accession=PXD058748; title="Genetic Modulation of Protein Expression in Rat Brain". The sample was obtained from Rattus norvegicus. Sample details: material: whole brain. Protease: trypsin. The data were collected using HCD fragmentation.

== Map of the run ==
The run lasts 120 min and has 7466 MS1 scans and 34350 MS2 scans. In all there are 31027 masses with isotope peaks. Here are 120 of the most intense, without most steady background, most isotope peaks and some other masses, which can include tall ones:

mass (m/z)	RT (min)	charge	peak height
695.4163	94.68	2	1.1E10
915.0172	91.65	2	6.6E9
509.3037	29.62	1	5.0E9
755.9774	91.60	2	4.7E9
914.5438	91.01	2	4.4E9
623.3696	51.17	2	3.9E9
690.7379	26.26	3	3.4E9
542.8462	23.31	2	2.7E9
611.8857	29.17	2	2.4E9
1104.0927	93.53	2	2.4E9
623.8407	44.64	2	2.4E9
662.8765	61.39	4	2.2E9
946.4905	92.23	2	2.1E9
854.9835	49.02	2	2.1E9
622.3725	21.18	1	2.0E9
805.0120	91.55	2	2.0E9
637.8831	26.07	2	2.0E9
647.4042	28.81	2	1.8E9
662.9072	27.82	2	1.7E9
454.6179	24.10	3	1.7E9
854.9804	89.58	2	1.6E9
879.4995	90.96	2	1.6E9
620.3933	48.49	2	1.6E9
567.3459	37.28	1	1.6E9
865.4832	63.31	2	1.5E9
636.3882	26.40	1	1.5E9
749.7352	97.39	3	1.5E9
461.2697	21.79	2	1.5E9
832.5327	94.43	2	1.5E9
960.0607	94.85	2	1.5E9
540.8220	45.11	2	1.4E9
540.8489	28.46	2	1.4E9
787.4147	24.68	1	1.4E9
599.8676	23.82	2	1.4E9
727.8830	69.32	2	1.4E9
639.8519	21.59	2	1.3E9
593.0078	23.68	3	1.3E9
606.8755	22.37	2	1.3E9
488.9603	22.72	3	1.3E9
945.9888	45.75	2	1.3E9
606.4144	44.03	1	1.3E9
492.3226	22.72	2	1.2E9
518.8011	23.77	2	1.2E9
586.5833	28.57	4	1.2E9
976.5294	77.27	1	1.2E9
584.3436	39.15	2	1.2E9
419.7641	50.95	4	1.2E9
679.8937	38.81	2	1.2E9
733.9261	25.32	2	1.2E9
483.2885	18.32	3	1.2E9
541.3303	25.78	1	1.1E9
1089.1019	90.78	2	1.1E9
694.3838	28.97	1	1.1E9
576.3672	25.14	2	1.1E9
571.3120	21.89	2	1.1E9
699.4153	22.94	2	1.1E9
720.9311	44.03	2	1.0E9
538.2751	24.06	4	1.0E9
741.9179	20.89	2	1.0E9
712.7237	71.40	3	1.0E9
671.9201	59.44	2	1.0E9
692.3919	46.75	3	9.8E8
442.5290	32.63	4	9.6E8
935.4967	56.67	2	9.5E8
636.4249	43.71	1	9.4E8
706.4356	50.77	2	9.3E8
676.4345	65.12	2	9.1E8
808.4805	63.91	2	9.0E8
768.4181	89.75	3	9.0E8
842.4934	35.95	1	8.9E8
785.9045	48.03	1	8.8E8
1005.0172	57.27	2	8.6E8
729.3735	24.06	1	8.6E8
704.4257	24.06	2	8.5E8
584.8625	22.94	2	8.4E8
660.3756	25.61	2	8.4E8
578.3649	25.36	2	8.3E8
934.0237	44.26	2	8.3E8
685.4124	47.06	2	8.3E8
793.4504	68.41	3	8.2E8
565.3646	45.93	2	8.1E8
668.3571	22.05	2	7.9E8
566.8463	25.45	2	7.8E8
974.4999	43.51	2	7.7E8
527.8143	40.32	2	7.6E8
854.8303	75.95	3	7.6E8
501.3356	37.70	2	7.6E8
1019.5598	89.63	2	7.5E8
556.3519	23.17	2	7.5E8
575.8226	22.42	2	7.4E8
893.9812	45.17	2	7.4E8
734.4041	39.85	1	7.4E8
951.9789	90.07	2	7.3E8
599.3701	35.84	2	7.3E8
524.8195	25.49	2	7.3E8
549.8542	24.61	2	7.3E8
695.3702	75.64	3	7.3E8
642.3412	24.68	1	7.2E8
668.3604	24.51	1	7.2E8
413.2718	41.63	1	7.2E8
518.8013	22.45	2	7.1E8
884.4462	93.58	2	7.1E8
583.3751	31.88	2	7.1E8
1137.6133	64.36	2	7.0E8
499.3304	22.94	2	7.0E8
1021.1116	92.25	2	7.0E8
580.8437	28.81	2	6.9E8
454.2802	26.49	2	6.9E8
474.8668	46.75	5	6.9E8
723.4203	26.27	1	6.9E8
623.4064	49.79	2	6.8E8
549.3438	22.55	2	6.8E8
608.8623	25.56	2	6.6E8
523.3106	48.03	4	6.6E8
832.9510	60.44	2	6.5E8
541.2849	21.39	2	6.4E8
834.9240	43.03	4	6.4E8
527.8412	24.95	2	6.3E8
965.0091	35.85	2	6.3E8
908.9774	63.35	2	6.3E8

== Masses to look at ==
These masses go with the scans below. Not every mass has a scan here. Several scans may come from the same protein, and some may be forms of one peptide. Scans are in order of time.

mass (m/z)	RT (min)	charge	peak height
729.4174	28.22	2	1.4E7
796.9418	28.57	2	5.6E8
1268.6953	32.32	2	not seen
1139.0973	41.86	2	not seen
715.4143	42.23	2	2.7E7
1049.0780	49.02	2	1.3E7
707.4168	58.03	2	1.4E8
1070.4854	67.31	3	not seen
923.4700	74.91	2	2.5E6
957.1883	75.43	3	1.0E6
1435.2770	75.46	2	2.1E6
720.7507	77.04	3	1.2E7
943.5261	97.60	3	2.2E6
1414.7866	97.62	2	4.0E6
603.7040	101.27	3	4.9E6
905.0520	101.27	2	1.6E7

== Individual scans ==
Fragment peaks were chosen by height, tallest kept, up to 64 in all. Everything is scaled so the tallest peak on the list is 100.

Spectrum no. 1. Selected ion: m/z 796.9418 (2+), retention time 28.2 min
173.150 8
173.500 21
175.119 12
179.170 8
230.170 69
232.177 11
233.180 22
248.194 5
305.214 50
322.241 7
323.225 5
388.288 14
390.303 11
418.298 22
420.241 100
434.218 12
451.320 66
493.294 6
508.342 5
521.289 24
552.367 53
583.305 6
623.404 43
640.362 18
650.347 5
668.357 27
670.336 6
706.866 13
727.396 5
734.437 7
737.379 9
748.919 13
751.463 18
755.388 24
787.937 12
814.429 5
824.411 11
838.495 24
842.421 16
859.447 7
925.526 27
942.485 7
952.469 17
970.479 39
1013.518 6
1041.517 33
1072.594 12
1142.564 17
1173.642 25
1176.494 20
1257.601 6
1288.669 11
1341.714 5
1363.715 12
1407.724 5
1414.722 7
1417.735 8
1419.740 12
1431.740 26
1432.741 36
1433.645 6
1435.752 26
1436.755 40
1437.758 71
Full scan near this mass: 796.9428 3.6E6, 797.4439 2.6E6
Best match: (+304.21)-DTFSSQATK(+304.21)
P(correct): 99%
Peak annotations:
- 305.214: whole tag
- 420.241: b1
- 451.320: y1
- 493.294: a2
- 521.289: b2
- 552.367: y2
- 623.404: y3
- 640.362: a3
- 650.347: b3-H2O
- 668.357: b3
- 727.396: a4
- 734.437: y4-NH3
- 737.379: b4-H2O
- 751.463: y4
- 755.388: b4
- 787.937: precursor-H2O++
- 814.429: a5
- 824.411: b5-H2O
- 838.495: y5
- 842.421: b5
- 925.526: y6
- 942.485: a6
- 952.469: b6-H2O
- 970.479: b6
- 1013.518: a7
- 1041.517: b7
- 1072.594: y7
- 1142.564: b8
- 1173.642: y8

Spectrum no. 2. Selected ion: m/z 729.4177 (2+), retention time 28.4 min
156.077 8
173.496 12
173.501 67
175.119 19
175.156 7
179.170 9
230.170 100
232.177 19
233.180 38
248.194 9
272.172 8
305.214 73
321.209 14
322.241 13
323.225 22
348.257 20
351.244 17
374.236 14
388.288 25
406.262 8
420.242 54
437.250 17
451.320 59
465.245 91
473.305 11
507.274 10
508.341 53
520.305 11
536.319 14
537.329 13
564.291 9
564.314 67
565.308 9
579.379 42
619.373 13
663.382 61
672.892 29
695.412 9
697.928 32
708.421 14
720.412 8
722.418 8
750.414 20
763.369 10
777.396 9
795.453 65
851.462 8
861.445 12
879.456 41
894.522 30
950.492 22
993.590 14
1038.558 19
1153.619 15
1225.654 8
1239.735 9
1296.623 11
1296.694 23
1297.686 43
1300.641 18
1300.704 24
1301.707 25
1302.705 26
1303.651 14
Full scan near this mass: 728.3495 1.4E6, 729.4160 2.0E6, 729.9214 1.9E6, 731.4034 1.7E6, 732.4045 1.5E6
Best match: (+304.21)-C(+57.02)VVSEAGK(+304.21)
P(correct): 99%
Peak annotations:
- 305.214: whole tag
- 437.250: a1
- 451.320: y1
- 465.245: b1
- 508.341: y2
- 536.319: a2
- 564.314: b2
- 579.379: y3
- 663.382: b3
- 708.421: y4
- 720.412: precursor-H2O++
- 722.418: a4
- 750.414: b4
- 795.453: y5
- 851.462: a5
- 861.445: b5-H2O
- 879.456: b5
- 894.522: y6
- 950.492: b6
- 993.590: y7

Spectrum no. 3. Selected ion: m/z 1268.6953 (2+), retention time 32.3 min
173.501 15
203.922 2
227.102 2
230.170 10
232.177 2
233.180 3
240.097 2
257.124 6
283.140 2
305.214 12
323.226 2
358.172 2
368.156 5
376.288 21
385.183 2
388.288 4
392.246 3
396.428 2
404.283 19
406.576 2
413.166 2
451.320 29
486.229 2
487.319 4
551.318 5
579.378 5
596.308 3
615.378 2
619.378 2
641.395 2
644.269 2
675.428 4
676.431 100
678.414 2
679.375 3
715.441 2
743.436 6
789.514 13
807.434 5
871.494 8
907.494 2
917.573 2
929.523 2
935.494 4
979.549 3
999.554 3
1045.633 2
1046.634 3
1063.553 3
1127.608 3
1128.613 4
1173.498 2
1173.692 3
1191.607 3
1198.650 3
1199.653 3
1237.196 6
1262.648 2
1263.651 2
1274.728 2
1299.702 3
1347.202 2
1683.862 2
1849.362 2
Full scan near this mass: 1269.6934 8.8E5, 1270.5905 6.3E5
Best match: (+304.21)-VM(+15.99)QQQQQATQQQLPQK(+304.21)
P(correct): 99%
Peak annotations:
- 257.124: int. QQ
- 305.214: whole tag
- 358.172: int. TQQ
- 376.288: a1
- 385.183: int. QQQ
- 404.283: b1
- 451.320: y1
- 486.229: int. TQQQ
- 487.319: b2-CH4SO
- 551.318: b2
- 579.378: y2
- 615.378: b3-CH4SO
- 676.431: y3
- 679.375: b3
- 743.436: b4-CH4SO
- 789.514: y4
- 807.434: b4
- 871.494: b5-CH4SO
- 907.494: a5
- 917.573: y5
- 935.494: b5
- 999.554: b6-CH4SO
- 1045.633: y6
- 1063.553: b6
- 1127.608: b7-CH4SO
- 1128.613: b7-CH4SO iso1
- 1173.692: y7
- 1191.607: b7
- 1198.650: b8-CH4SO
- 1199.653: b8-CH4SO iso1
- 1262.648: b8
- 1263.651: b8 iso1
- 1274.728: y8
- 1299.702: b9-CH4SO
- 1683.862: b12-CH4SO

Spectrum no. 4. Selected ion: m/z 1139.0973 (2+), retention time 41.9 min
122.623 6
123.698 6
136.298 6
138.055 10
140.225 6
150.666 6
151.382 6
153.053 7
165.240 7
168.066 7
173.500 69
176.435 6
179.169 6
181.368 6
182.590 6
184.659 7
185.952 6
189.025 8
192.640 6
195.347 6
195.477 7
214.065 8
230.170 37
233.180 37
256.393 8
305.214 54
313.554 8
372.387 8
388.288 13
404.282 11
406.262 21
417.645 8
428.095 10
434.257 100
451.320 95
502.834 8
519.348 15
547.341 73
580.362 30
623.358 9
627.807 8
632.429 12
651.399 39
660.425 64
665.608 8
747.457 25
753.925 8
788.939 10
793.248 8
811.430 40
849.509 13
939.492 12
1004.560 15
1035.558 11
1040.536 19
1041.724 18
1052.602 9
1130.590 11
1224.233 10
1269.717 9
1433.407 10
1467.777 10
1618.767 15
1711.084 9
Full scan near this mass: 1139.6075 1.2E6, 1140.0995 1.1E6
Best match: (+304.21)-ELLSTSSSQTQC(+57.02)AEK(+304.21)
P(correct): 99%
Peak annotations:
- 305.214: whole tag
- 406.262: a1
- 434.257: b1
- 451.320: y1
- 519.348: a2
- 547.341: b2
- 580.362: y2
- 632.429: a3
- 651.399: y3
- 660.425: b3
- 747.457: b4
- 811.430: y4
- 939.492: y5
- 1004.560: b7-H2O
- 1040.536: y6
- 1130.590: precursor-NH3++

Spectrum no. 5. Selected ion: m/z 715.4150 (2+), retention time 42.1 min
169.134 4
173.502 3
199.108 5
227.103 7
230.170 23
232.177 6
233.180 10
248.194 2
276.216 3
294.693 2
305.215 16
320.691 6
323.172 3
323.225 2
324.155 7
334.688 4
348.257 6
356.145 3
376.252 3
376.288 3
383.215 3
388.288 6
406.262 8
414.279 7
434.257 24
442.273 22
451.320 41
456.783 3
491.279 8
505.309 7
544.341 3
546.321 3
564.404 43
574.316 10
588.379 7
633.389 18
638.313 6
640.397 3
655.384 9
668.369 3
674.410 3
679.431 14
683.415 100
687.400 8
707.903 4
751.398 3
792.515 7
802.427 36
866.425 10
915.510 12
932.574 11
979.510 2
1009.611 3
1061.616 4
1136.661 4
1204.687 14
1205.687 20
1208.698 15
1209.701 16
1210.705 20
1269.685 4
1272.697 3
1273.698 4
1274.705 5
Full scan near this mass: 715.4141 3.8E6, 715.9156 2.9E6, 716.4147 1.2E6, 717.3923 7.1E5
Best match: (+304.21)-EGM(+15.99)IDIK(+304.21)
P(correct): 99%
Peak annotations:
- 305.215: whole tag
- 406.262: a1
- 434.257: b1
- 451.320: y1
- 491.279: b2
- 564.404: y2
- 574.316: b3-CH4SO
- 638.313: b3
- 679.431: y3
- 683.415: precursor-CH4SO++
- 687.400: b4-CH4SO
- 751.398: b4
- 792.515: y4
- 802.427: b5-CH4SO
- 866.425: b5
- 915.510: b6-CH4SO
- 932.574: y6-CH4SO
- 979.510: b6

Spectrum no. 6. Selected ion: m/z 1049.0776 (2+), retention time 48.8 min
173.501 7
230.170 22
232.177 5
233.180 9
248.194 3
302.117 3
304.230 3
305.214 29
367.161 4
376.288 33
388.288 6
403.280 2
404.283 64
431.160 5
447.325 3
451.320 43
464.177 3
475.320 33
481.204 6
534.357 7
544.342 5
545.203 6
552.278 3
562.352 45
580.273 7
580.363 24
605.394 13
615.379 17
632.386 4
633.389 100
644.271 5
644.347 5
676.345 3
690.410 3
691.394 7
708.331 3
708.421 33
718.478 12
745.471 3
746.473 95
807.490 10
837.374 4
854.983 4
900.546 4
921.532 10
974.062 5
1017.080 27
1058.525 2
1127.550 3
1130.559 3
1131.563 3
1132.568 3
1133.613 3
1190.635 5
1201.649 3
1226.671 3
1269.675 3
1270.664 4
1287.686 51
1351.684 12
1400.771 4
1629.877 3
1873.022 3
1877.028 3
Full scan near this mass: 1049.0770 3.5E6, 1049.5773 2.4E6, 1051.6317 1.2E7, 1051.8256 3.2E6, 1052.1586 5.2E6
Best match: (+304.21)-VASALPGM(+15.99)ENVQEK(+304.21)
P(correct): 99%
Peak annotations:
- 302.117: int. PGM(+15.99)
- 305.214: whole tag
- 376.288: a1
- 404.283: b1
- 431.160: int. PGM(+15.99)E
- 447.325: a2
- 451.320: y1
- 475.320: b2
- 534.357: a3
- 544.342: b3-H2O
- 545.203: int. PGM(+15.99)EN
- 562.352: b3
- 580.363: y2
- 605.394: a4
- 615.379: b4-H2O
- 633.389: b4
- 644.271: int. PGM(+15.99)ENV
- 644.347: y9-CH4SO++
- 676.345: y9++
- 690.410: y3-H2O
- 691.394: y3-NH3
- 708.421: y3
- 718.478: a5
- 746.473: b5
- 807.490: y4
- 900.546: b7
- 921.532: y5
- 1017.080: precursor-CH4SO++
- 1133.613: y7-CH4SO
- 1190.635: y8-CH4SO
- 1226.671: b10-CH4SO
- 1287.686: y9-CH4SO
- 1351.684: y9
- 1400.771: y10-CH4SO
- 1629.877: y13-CH4SO

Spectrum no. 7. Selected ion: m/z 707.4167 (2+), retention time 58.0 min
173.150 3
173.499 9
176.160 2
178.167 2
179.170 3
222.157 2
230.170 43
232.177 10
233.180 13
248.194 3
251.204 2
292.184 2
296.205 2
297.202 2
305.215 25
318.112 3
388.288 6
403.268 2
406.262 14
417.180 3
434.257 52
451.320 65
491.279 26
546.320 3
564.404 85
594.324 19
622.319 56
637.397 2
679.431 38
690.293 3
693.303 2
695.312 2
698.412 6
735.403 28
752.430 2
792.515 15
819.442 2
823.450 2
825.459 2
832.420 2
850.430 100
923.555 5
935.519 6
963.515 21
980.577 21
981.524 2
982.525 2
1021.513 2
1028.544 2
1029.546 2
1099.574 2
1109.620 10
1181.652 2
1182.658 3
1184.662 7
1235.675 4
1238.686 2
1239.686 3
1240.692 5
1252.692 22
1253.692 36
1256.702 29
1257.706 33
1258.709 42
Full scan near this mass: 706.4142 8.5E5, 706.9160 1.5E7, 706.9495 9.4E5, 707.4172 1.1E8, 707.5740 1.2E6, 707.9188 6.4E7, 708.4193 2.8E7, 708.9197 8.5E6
Relative to scan 5, the neutral mass is about 16.00 Da lighter. Shared peaks include that scan's b1, b2, y1, y2, y3 and y4. Shifted by that mass: that scan's b3 to 622.319, b4 to 735.403, b5 to 850.430, b6 to 963.515.
Best match: (+304.21)-EGMIDIK(+304.21)
P(correct): 99%
Peak annotations:
- 305.215: whole tag
- 406.262: a1
- 417.180: int. GMID
- 434.257: b1
- 451.320: y1
- 491.279: b2
- 564.404: y2
- 594.324: a3
- 622.319: b3
- 679.431: y3
- 698.412: precursor-H2O++
- 735.403: b4
- 792.515: y4
- 832.420: b5-H2O
- 850.430: b5
- 923.555: y5
- 935.519: a6
- 963.515: b6
- 980.577: y6

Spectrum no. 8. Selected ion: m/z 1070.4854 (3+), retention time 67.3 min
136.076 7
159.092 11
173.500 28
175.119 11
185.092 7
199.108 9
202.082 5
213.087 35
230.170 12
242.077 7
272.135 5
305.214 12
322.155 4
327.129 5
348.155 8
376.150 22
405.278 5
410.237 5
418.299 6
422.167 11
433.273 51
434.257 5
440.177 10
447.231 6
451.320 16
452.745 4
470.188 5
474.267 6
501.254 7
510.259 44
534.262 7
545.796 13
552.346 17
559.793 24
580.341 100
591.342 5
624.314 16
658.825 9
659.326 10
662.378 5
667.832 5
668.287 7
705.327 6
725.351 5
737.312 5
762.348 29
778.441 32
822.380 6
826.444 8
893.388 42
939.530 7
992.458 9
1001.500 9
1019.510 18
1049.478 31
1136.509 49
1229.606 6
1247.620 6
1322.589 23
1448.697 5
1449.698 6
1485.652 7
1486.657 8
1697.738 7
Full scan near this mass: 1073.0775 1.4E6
Best match: (+304.21)-QFPM(+15.99)SGDVESNPDYWSGVMGGNSGTNR
P(correct): 90%
Peak annotations:
- 136.076: immonium Y
- 159.092: immonium W
- 175.119: y1
- 185.092: int. PD-CO
- 202.082: int. SN
- 213.087: int. PD
- 272.135: y2-NH3
- 305.214: whole tag
- 327.129: int. NPD
- 376.150: int. PDY
- 405.278: a1
- 433.273: b1
- 447.231: y4
- 534.262: y5
- 552.346: a2
- 580.341: b2
- 705.327: y7
- 762.348: y8
- 893.388: y9
- 992.458: y10
- 1019.510: b7-CH4SO
- 1049.478: y11
- 1136.509: y12
- 1247.620: b9-CH4SO
- 1322.589: y13
- 1448.697: b11-CH4SO
- 1449.698: b11-CH4SO iso1
- 1485.652: y14
- 1486.657: y14 iso1
- 1697.738: y16

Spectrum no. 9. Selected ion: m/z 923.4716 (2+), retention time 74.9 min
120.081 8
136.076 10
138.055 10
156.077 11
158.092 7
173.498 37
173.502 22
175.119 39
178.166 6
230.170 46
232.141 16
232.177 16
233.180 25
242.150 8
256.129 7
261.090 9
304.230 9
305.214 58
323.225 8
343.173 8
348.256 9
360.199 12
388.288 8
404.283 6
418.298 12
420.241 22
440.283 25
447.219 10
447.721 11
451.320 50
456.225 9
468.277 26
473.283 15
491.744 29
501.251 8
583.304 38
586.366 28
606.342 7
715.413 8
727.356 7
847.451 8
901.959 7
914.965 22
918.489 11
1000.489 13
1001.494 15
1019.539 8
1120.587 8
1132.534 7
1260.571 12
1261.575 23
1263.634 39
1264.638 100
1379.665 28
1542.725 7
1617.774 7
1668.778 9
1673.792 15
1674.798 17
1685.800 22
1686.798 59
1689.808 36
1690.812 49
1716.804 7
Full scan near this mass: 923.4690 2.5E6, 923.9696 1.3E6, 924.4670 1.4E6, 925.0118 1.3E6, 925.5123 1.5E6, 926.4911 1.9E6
Best match: (+304.21)-YDGSTTAMEILQGR
P(correct): 99%
Peak annotations:
- 136.076: immonium Y
- 158.092: y1-NH3
- 175.119: y1
- 232.141: y2
- 305.214: whole tag
- 343.173: y3-NH3
- 360.199: y3
- 440.283: a1
- 468.277: b1
- 473.283: y4
- 583.304: b2
- 586.366: y5
- 715.413: y6
- 727.356: b4
- 1000.489: b7
- 1001.494: b7 iso1
- 1260.571: b9
- 1263.634: y12

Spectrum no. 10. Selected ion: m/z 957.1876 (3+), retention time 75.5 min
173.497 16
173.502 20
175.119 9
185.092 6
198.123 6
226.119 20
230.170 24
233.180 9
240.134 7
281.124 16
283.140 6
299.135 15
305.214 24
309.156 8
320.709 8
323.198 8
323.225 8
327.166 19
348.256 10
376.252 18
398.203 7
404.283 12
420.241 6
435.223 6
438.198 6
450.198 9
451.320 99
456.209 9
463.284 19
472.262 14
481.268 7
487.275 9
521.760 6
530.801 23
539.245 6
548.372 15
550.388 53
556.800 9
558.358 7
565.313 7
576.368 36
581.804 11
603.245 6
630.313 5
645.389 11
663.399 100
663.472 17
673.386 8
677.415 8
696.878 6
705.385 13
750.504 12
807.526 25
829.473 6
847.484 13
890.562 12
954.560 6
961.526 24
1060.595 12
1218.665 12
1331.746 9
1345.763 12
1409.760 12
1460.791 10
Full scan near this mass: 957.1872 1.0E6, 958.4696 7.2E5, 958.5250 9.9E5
Best match: (+304.21)-ASISPSNVSALEPQTEM(+15.99)GSIVK(+304.21)
P(correct): 99%
Peak annotations:
- 185.092: int. SP
- 198.123: int. PQ-CO
- 226.119: int. PQ
- 281.124: int. PSN-H2O
- 299.135: int. PSN
- 305.214: whole tag
- 309.156: int. PQT-H2O
- 327.166: int. PQT
- 348.256: a1
- 376.252: b1
- 398.203: int. PSNV
- 451.320: y1
- 456.209: int. EPQT
- 463.284: b2
- 548.372: a3
- 550.388: y2
- 558.358: b3-H2O
- 576.368: b3
- 603.245: int. PQTEM(+15.99)
- 645.389: b4-H2O
- 663.399: b4
- 663.472: y3
- 673.386: y10-CH4SO++
- 696.878: y10-NH3++
- 705.385: y10++
- 750.504: y4
- 807.526: y5
- 829.473: b6-H2O
- 847.484: b6
- 890.562: y6-CH4SO
- 954.560: y6
- 961.526: b7
- 1060.595: b8
- 1218.665: b10
- 1331.746: b11
- 1345.763: y10-CH4SO
- 1409.760: y10
- 1460.791: b12

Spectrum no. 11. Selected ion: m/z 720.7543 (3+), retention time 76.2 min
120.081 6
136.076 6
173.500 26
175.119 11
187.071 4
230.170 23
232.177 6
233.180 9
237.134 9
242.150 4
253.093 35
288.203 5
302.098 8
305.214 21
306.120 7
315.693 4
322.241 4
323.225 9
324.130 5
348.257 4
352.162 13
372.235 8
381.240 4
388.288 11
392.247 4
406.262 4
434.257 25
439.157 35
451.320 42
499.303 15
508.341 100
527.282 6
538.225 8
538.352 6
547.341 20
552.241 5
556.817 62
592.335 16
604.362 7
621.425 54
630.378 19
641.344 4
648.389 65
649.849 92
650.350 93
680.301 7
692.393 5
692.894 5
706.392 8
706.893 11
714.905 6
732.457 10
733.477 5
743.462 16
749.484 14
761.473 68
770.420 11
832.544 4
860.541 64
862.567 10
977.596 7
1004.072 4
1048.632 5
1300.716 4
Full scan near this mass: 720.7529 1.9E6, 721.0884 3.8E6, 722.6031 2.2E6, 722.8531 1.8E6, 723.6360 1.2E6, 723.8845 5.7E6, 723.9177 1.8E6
Best match: (+304.21)-EITIVHDADLQIGK(+304.21)
P(correct): 99%
Peak annotations:
- 187.071: int. DA
- 237.134: int. VH
- 242.150: int. LQ
- 253.093: int. HD
- 302.098: int. DAD
- 305.214: whole tag
- 324.130: int. HDA
- 352.162: int. VHD
- 406.262: a1
- 434.257: b1
- 439.157: int. HDAD
- 451.320: y1
- 499.303: b6++
- 508.341: y2
- 547.341: b2
- 556.817: b7++
- 592.335: b8++
- 621.425: y3
- 630.378: b3-H2O
- 648.389: b3
- 649.849: b9++
- 650.350: b9++ iso1
- 706.392: b10++
- 706.893: b10++ iso1
- 732.457: y4-NH3
- 733.477: a4
- 743.462: b4-H2O
- 749.484: y4
- 761.473: b4
- 770.420: b11++
- 832.544: a5
- 860.541: b5
- 862.567: y5
- 977.596: y6
- 1048.632: y7
- 1300.716: y9

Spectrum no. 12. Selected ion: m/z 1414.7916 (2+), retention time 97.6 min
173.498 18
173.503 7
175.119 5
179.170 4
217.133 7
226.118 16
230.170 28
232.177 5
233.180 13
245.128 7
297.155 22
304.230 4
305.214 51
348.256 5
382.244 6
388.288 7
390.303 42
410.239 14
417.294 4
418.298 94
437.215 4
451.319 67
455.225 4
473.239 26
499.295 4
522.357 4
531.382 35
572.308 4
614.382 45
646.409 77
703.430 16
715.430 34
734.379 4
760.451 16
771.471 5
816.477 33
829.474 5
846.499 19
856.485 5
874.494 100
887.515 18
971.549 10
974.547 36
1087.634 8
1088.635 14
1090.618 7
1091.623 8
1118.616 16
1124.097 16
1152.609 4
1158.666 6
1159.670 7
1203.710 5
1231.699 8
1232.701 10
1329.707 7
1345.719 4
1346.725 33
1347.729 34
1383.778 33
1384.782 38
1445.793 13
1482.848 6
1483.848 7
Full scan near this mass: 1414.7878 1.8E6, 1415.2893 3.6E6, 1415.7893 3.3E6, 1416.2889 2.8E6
Best match: (+304.21)-ILDGGNPFLDVPQALSATTYK(+304.21)
P(correct): 99%
Peak annotations:
- 217.133: int. PF-CO
- 226.118: int. PQ
- 245.128: int. PF
- 297.155: int. PQA
- 305.214: whole tag
- 390.303: a1
- 410.239: int. PQAL
- 418.298: b1
- 451.319: y1
- 473.239: int. PFLD
- 531.382: b2
- 572.308: int. PFLDV
- 614.382: y2
- 646.409: b3
- 703.430: b4
- 715.430: y3
- 760.451: b5
- 816.477: y4
- 846.499: a6
- 856.485: b6-H2O
- 874.494: b6
- 887.515: y5
- 971.549: b7
- 974.547: y6
- 1087.634: y7
- 1090.618: a8
- 1091.623: a8 iso1
- 1118.616: b8
- 1158.666: y8
- 1159.670: y8 iso1
- 1203.710: a9
- 1231.699: b9
- 1232.701: b9 iso1
- 1329.707: b10-NH3
- 1346.725: b10
- 1347.729: b10 iso1
- 1383.778: y10
- 1384.782: y10 iso1
- 1445.793: b11
- 1482.848: y11
- 1483.848: y11 iso1

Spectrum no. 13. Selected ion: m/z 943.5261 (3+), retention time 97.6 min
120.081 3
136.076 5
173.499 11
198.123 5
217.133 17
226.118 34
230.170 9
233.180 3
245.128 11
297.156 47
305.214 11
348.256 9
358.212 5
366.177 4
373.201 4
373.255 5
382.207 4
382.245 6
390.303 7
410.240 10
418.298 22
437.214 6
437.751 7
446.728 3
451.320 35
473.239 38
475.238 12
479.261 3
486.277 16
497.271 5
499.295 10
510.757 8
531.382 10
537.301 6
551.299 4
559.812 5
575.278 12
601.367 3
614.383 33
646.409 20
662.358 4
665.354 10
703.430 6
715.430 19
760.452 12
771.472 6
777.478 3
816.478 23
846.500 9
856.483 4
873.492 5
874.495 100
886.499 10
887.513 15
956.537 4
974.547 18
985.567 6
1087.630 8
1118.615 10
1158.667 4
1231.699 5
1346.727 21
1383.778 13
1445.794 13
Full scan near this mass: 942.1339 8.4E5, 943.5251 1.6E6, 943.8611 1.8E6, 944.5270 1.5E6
The same neutral mass as scan 12, in a different charge state and at about the same time. Shared peaks include scan 12's y2, y3, y4, y5, y6, y7, y8 and y10.
Best match: (+304.21)-ILDGGNPFLDVPQALSATTYK(+304.21)
P(correct): 99%
Peak annotations:
- 120.081: immonium F
- 136.076: immonium Y
- 198.123: int. PQ-CO
- 217.133: int. PF-CO
- 226.118: int. PQ
- 245.128: int. PF
- 297.156: int. PQA
- 305.214: whole tag
- 358.212: int. PFL
- 390.303: a1
- 410.240: int. PQAL
- 418.298: b1
- 451.320: y1
- 473.239: int. PFLD
- 479.261: y6-NH3++
- 497.271: int. PQALS
- 531.382: b2
- 614.383: y2
- 646.409: b3
- 703.430: b4
- 715.430: y3
- 760.452: b5
- 816.478: y4
- 846.500: a6
- 856.483: b6-H2O
- 874.495: b6
- 887.513: y5
- 956.537: y6-H2O
- 974.547: y6
- 1087.630: y7
- 1118.615: b8
- 1158.667: y8
- 1231.699: b9
- 1346.727: b10
- 1383.778: y10
- 1445.794: b11

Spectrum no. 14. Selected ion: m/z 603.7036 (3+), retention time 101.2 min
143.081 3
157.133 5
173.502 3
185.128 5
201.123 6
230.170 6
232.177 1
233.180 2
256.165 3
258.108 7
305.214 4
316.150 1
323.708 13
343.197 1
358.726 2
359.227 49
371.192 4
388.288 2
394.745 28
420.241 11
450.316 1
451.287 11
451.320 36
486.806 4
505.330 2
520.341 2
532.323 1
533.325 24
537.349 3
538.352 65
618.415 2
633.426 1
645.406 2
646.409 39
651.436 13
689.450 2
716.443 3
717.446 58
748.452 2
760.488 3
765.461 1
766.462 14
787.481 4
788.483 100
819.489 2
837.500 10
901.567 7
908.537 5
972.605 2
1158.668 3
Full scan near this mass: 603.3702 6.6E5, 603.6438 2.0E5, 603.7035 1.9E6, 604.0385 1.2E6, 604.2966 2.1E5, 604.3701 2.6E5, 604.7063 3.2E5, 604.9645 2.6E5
Best match: (+304.21)-DILAAIAADLSK(+304.21)
P(correct): 99%
Peak annotations:
- 143.081: int. AA
- 157.133: int. LA-CO
- 185.128: int. LA
- 201.123: int. LS
- 256.165: int. LAA
- 258.108: int. AAD
- 305.214: whole tag
- 316.150: int. DLS
- 371.192: int. IAAD
- 420.241: b1
- 451.320: y1
- 505.330: a2
- 520.341: y2-H2O
- 533.325: b2
- 538.352: y2
- 618.415: a3
- 633.426: y3-H2O
- 646.409: b3
- 651.436: y3
- 689.450: a4
- 717.446: b4
- 748.452: y4-H2O
- 760.488: a5
- 766.462: y4
- 788.483: b5
- 819.489: y5-H2O
- 837.500: y5
- 901.567: b6
- 908.537: y6
- 972.605: b7
- 1158.668: b9

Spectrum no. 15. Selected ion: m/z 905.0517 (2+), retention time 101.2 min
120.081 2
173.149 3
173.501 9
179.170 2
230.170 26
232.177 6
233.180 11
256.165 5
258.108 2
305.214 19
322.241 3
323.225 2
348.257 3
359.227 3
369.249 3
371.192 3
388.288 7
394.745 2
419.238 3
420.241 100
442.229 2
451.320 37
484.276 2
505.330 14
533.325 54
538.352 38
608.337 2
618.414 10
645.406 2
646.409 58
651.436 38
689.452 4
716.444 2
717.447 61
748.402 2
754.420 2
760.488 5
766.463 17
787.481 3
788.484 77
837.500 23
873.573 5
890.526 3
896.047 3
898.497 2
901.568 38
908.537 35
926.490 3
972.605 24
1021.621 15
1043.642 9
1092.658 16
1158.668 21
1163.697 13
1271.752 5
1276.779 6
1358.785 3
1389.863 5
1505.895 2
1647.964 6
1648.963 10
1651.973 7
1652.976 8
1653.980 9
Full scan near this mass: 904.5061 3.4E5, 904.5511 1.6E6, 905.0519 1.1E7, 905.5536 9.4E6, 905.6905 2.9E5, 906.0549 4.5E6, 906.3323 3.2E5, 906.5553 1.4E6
Same neutral mass as scan 14, at another charge and at about the same time. Recurring here: scan 14's b7, b9, y1, y2, y3, y4, y5 and y6.
Best match: (+304.21)-DILAAIAADLSK(+304.21)
P(correct): 99%
Peak annotations:
- 256.165: int. LAA
- 258.108: int. AAD
- 305.214: whole tag
- 369.249: int. ILAA
- 371.192: int. IAAD
- 420.241: b1
- 451.320: y1
- 505.330: a2
- 533.325: b2
- 538.352: y2
- 618.414: a3
- 646.409: b3
- 651.436: y3
- 689.452: a4
- 717.447: b4
- 760.488: a5
- 766.463: y4
- 788.484: b5
- 837.500: y5
- 873.573: a6
- 890.526: y6-H2O
- 896.047: precursor-H2O++
- 901.568: b6
- 908.537: y6
- 972.605: b7
- 1021.621: y7
- 1043.642: b8
- 1092.658: y8
- 1158.668: b9
- 1163.697: y9
- 1271.752: b10
- 1276.779: y10
- 1358.785: b11
- 1389.863: y11

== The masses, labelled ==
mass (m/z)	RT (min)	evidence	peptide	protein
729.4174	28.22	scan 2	(+304.21)-C(+57.02)VVSEAGK(+304.21)	Ppm1g
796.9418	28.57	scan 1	(+304.21)-DTFSSQATK(+304.21)	Wdr91
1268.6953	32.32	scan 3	(+304.21)-VM(+15.99)QQQQQATQQQLPQK(+304.21)	Sf3a1
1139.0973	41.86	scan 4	(+304.21)-ELLSTSSSQTQC(+57.02)AEK(+304.21)	Wdr91
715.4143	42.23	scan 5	(+304.21)-EGM(+15.99)IDIK(+304.21)	Rab6b
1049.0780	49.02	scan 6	(+304.21)-VASALPGM(+15.99)ENVQEK(+304.21)	Rab6b
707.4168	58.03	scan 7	(+304.21)-EGMIDIK(+304.21)	Rab6b
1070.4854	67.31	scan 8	(+304.21)-QFPM(+15.99)SGDVESNPDYWSGVMGGNSGTNR	Ildr2
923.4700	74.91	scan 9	(+304.21)-YDGSTTAMEILQGR	WW domain-containing oxidoreductase (A0ABK0L3D1)
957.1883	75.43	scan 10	(+304.21)-ASISPSNVSALEPQTEM(+15.99)GSIVK(+304.21)	Rtn4
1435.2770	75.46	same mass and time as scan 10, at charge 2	(+304.21)-ASISPSNVSALEPQTEM(+15.99)GSIVK(+304.21)	Rtn4
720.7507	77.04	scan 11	(+304.21)-EITIVHDADLQIGK(+304.21)	Ildr2
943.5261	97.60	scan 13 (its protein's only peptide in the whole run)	(+304.21)-ILDGGNPFLDVPQALSATTYK(+304.21)	Psd2 (rests on one peptide)
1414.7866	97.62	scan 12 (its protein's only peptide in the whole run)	(+304.21)-ILDGGNPFLDVPQALSATTYK(+304.21)	Psd2 (rests on one peptide)
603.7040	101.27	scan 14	(+304.21)-DILAAIAADLSK(+304.21)	Aldh3a2
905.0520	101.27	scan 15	(+304.21)-DILAAIAADLSK(+304.21)	Aldh3a2

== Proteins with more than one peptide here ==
- Scans 1 and 4: 2 peptides of WD repeat-containing protein 91 (Wdr91, B2RYI0). These scans cover residues 292-300 and 342-356 of its 747 residues.
- Scans 5, 6 and 7: 2 peptides of Ras-related protein Rab-6B (Rab6b, A0A0G2JT78). These scans cover residues 170-183 and 186-192 of its 208 residues.
- Scans 8 and 11: 2 peptides of Immunoglobulin-like domain containing receptor 2 (Ildr2, D3ZGJ1). These scans cover residues 136-149 and 375-401 of its 661 residues.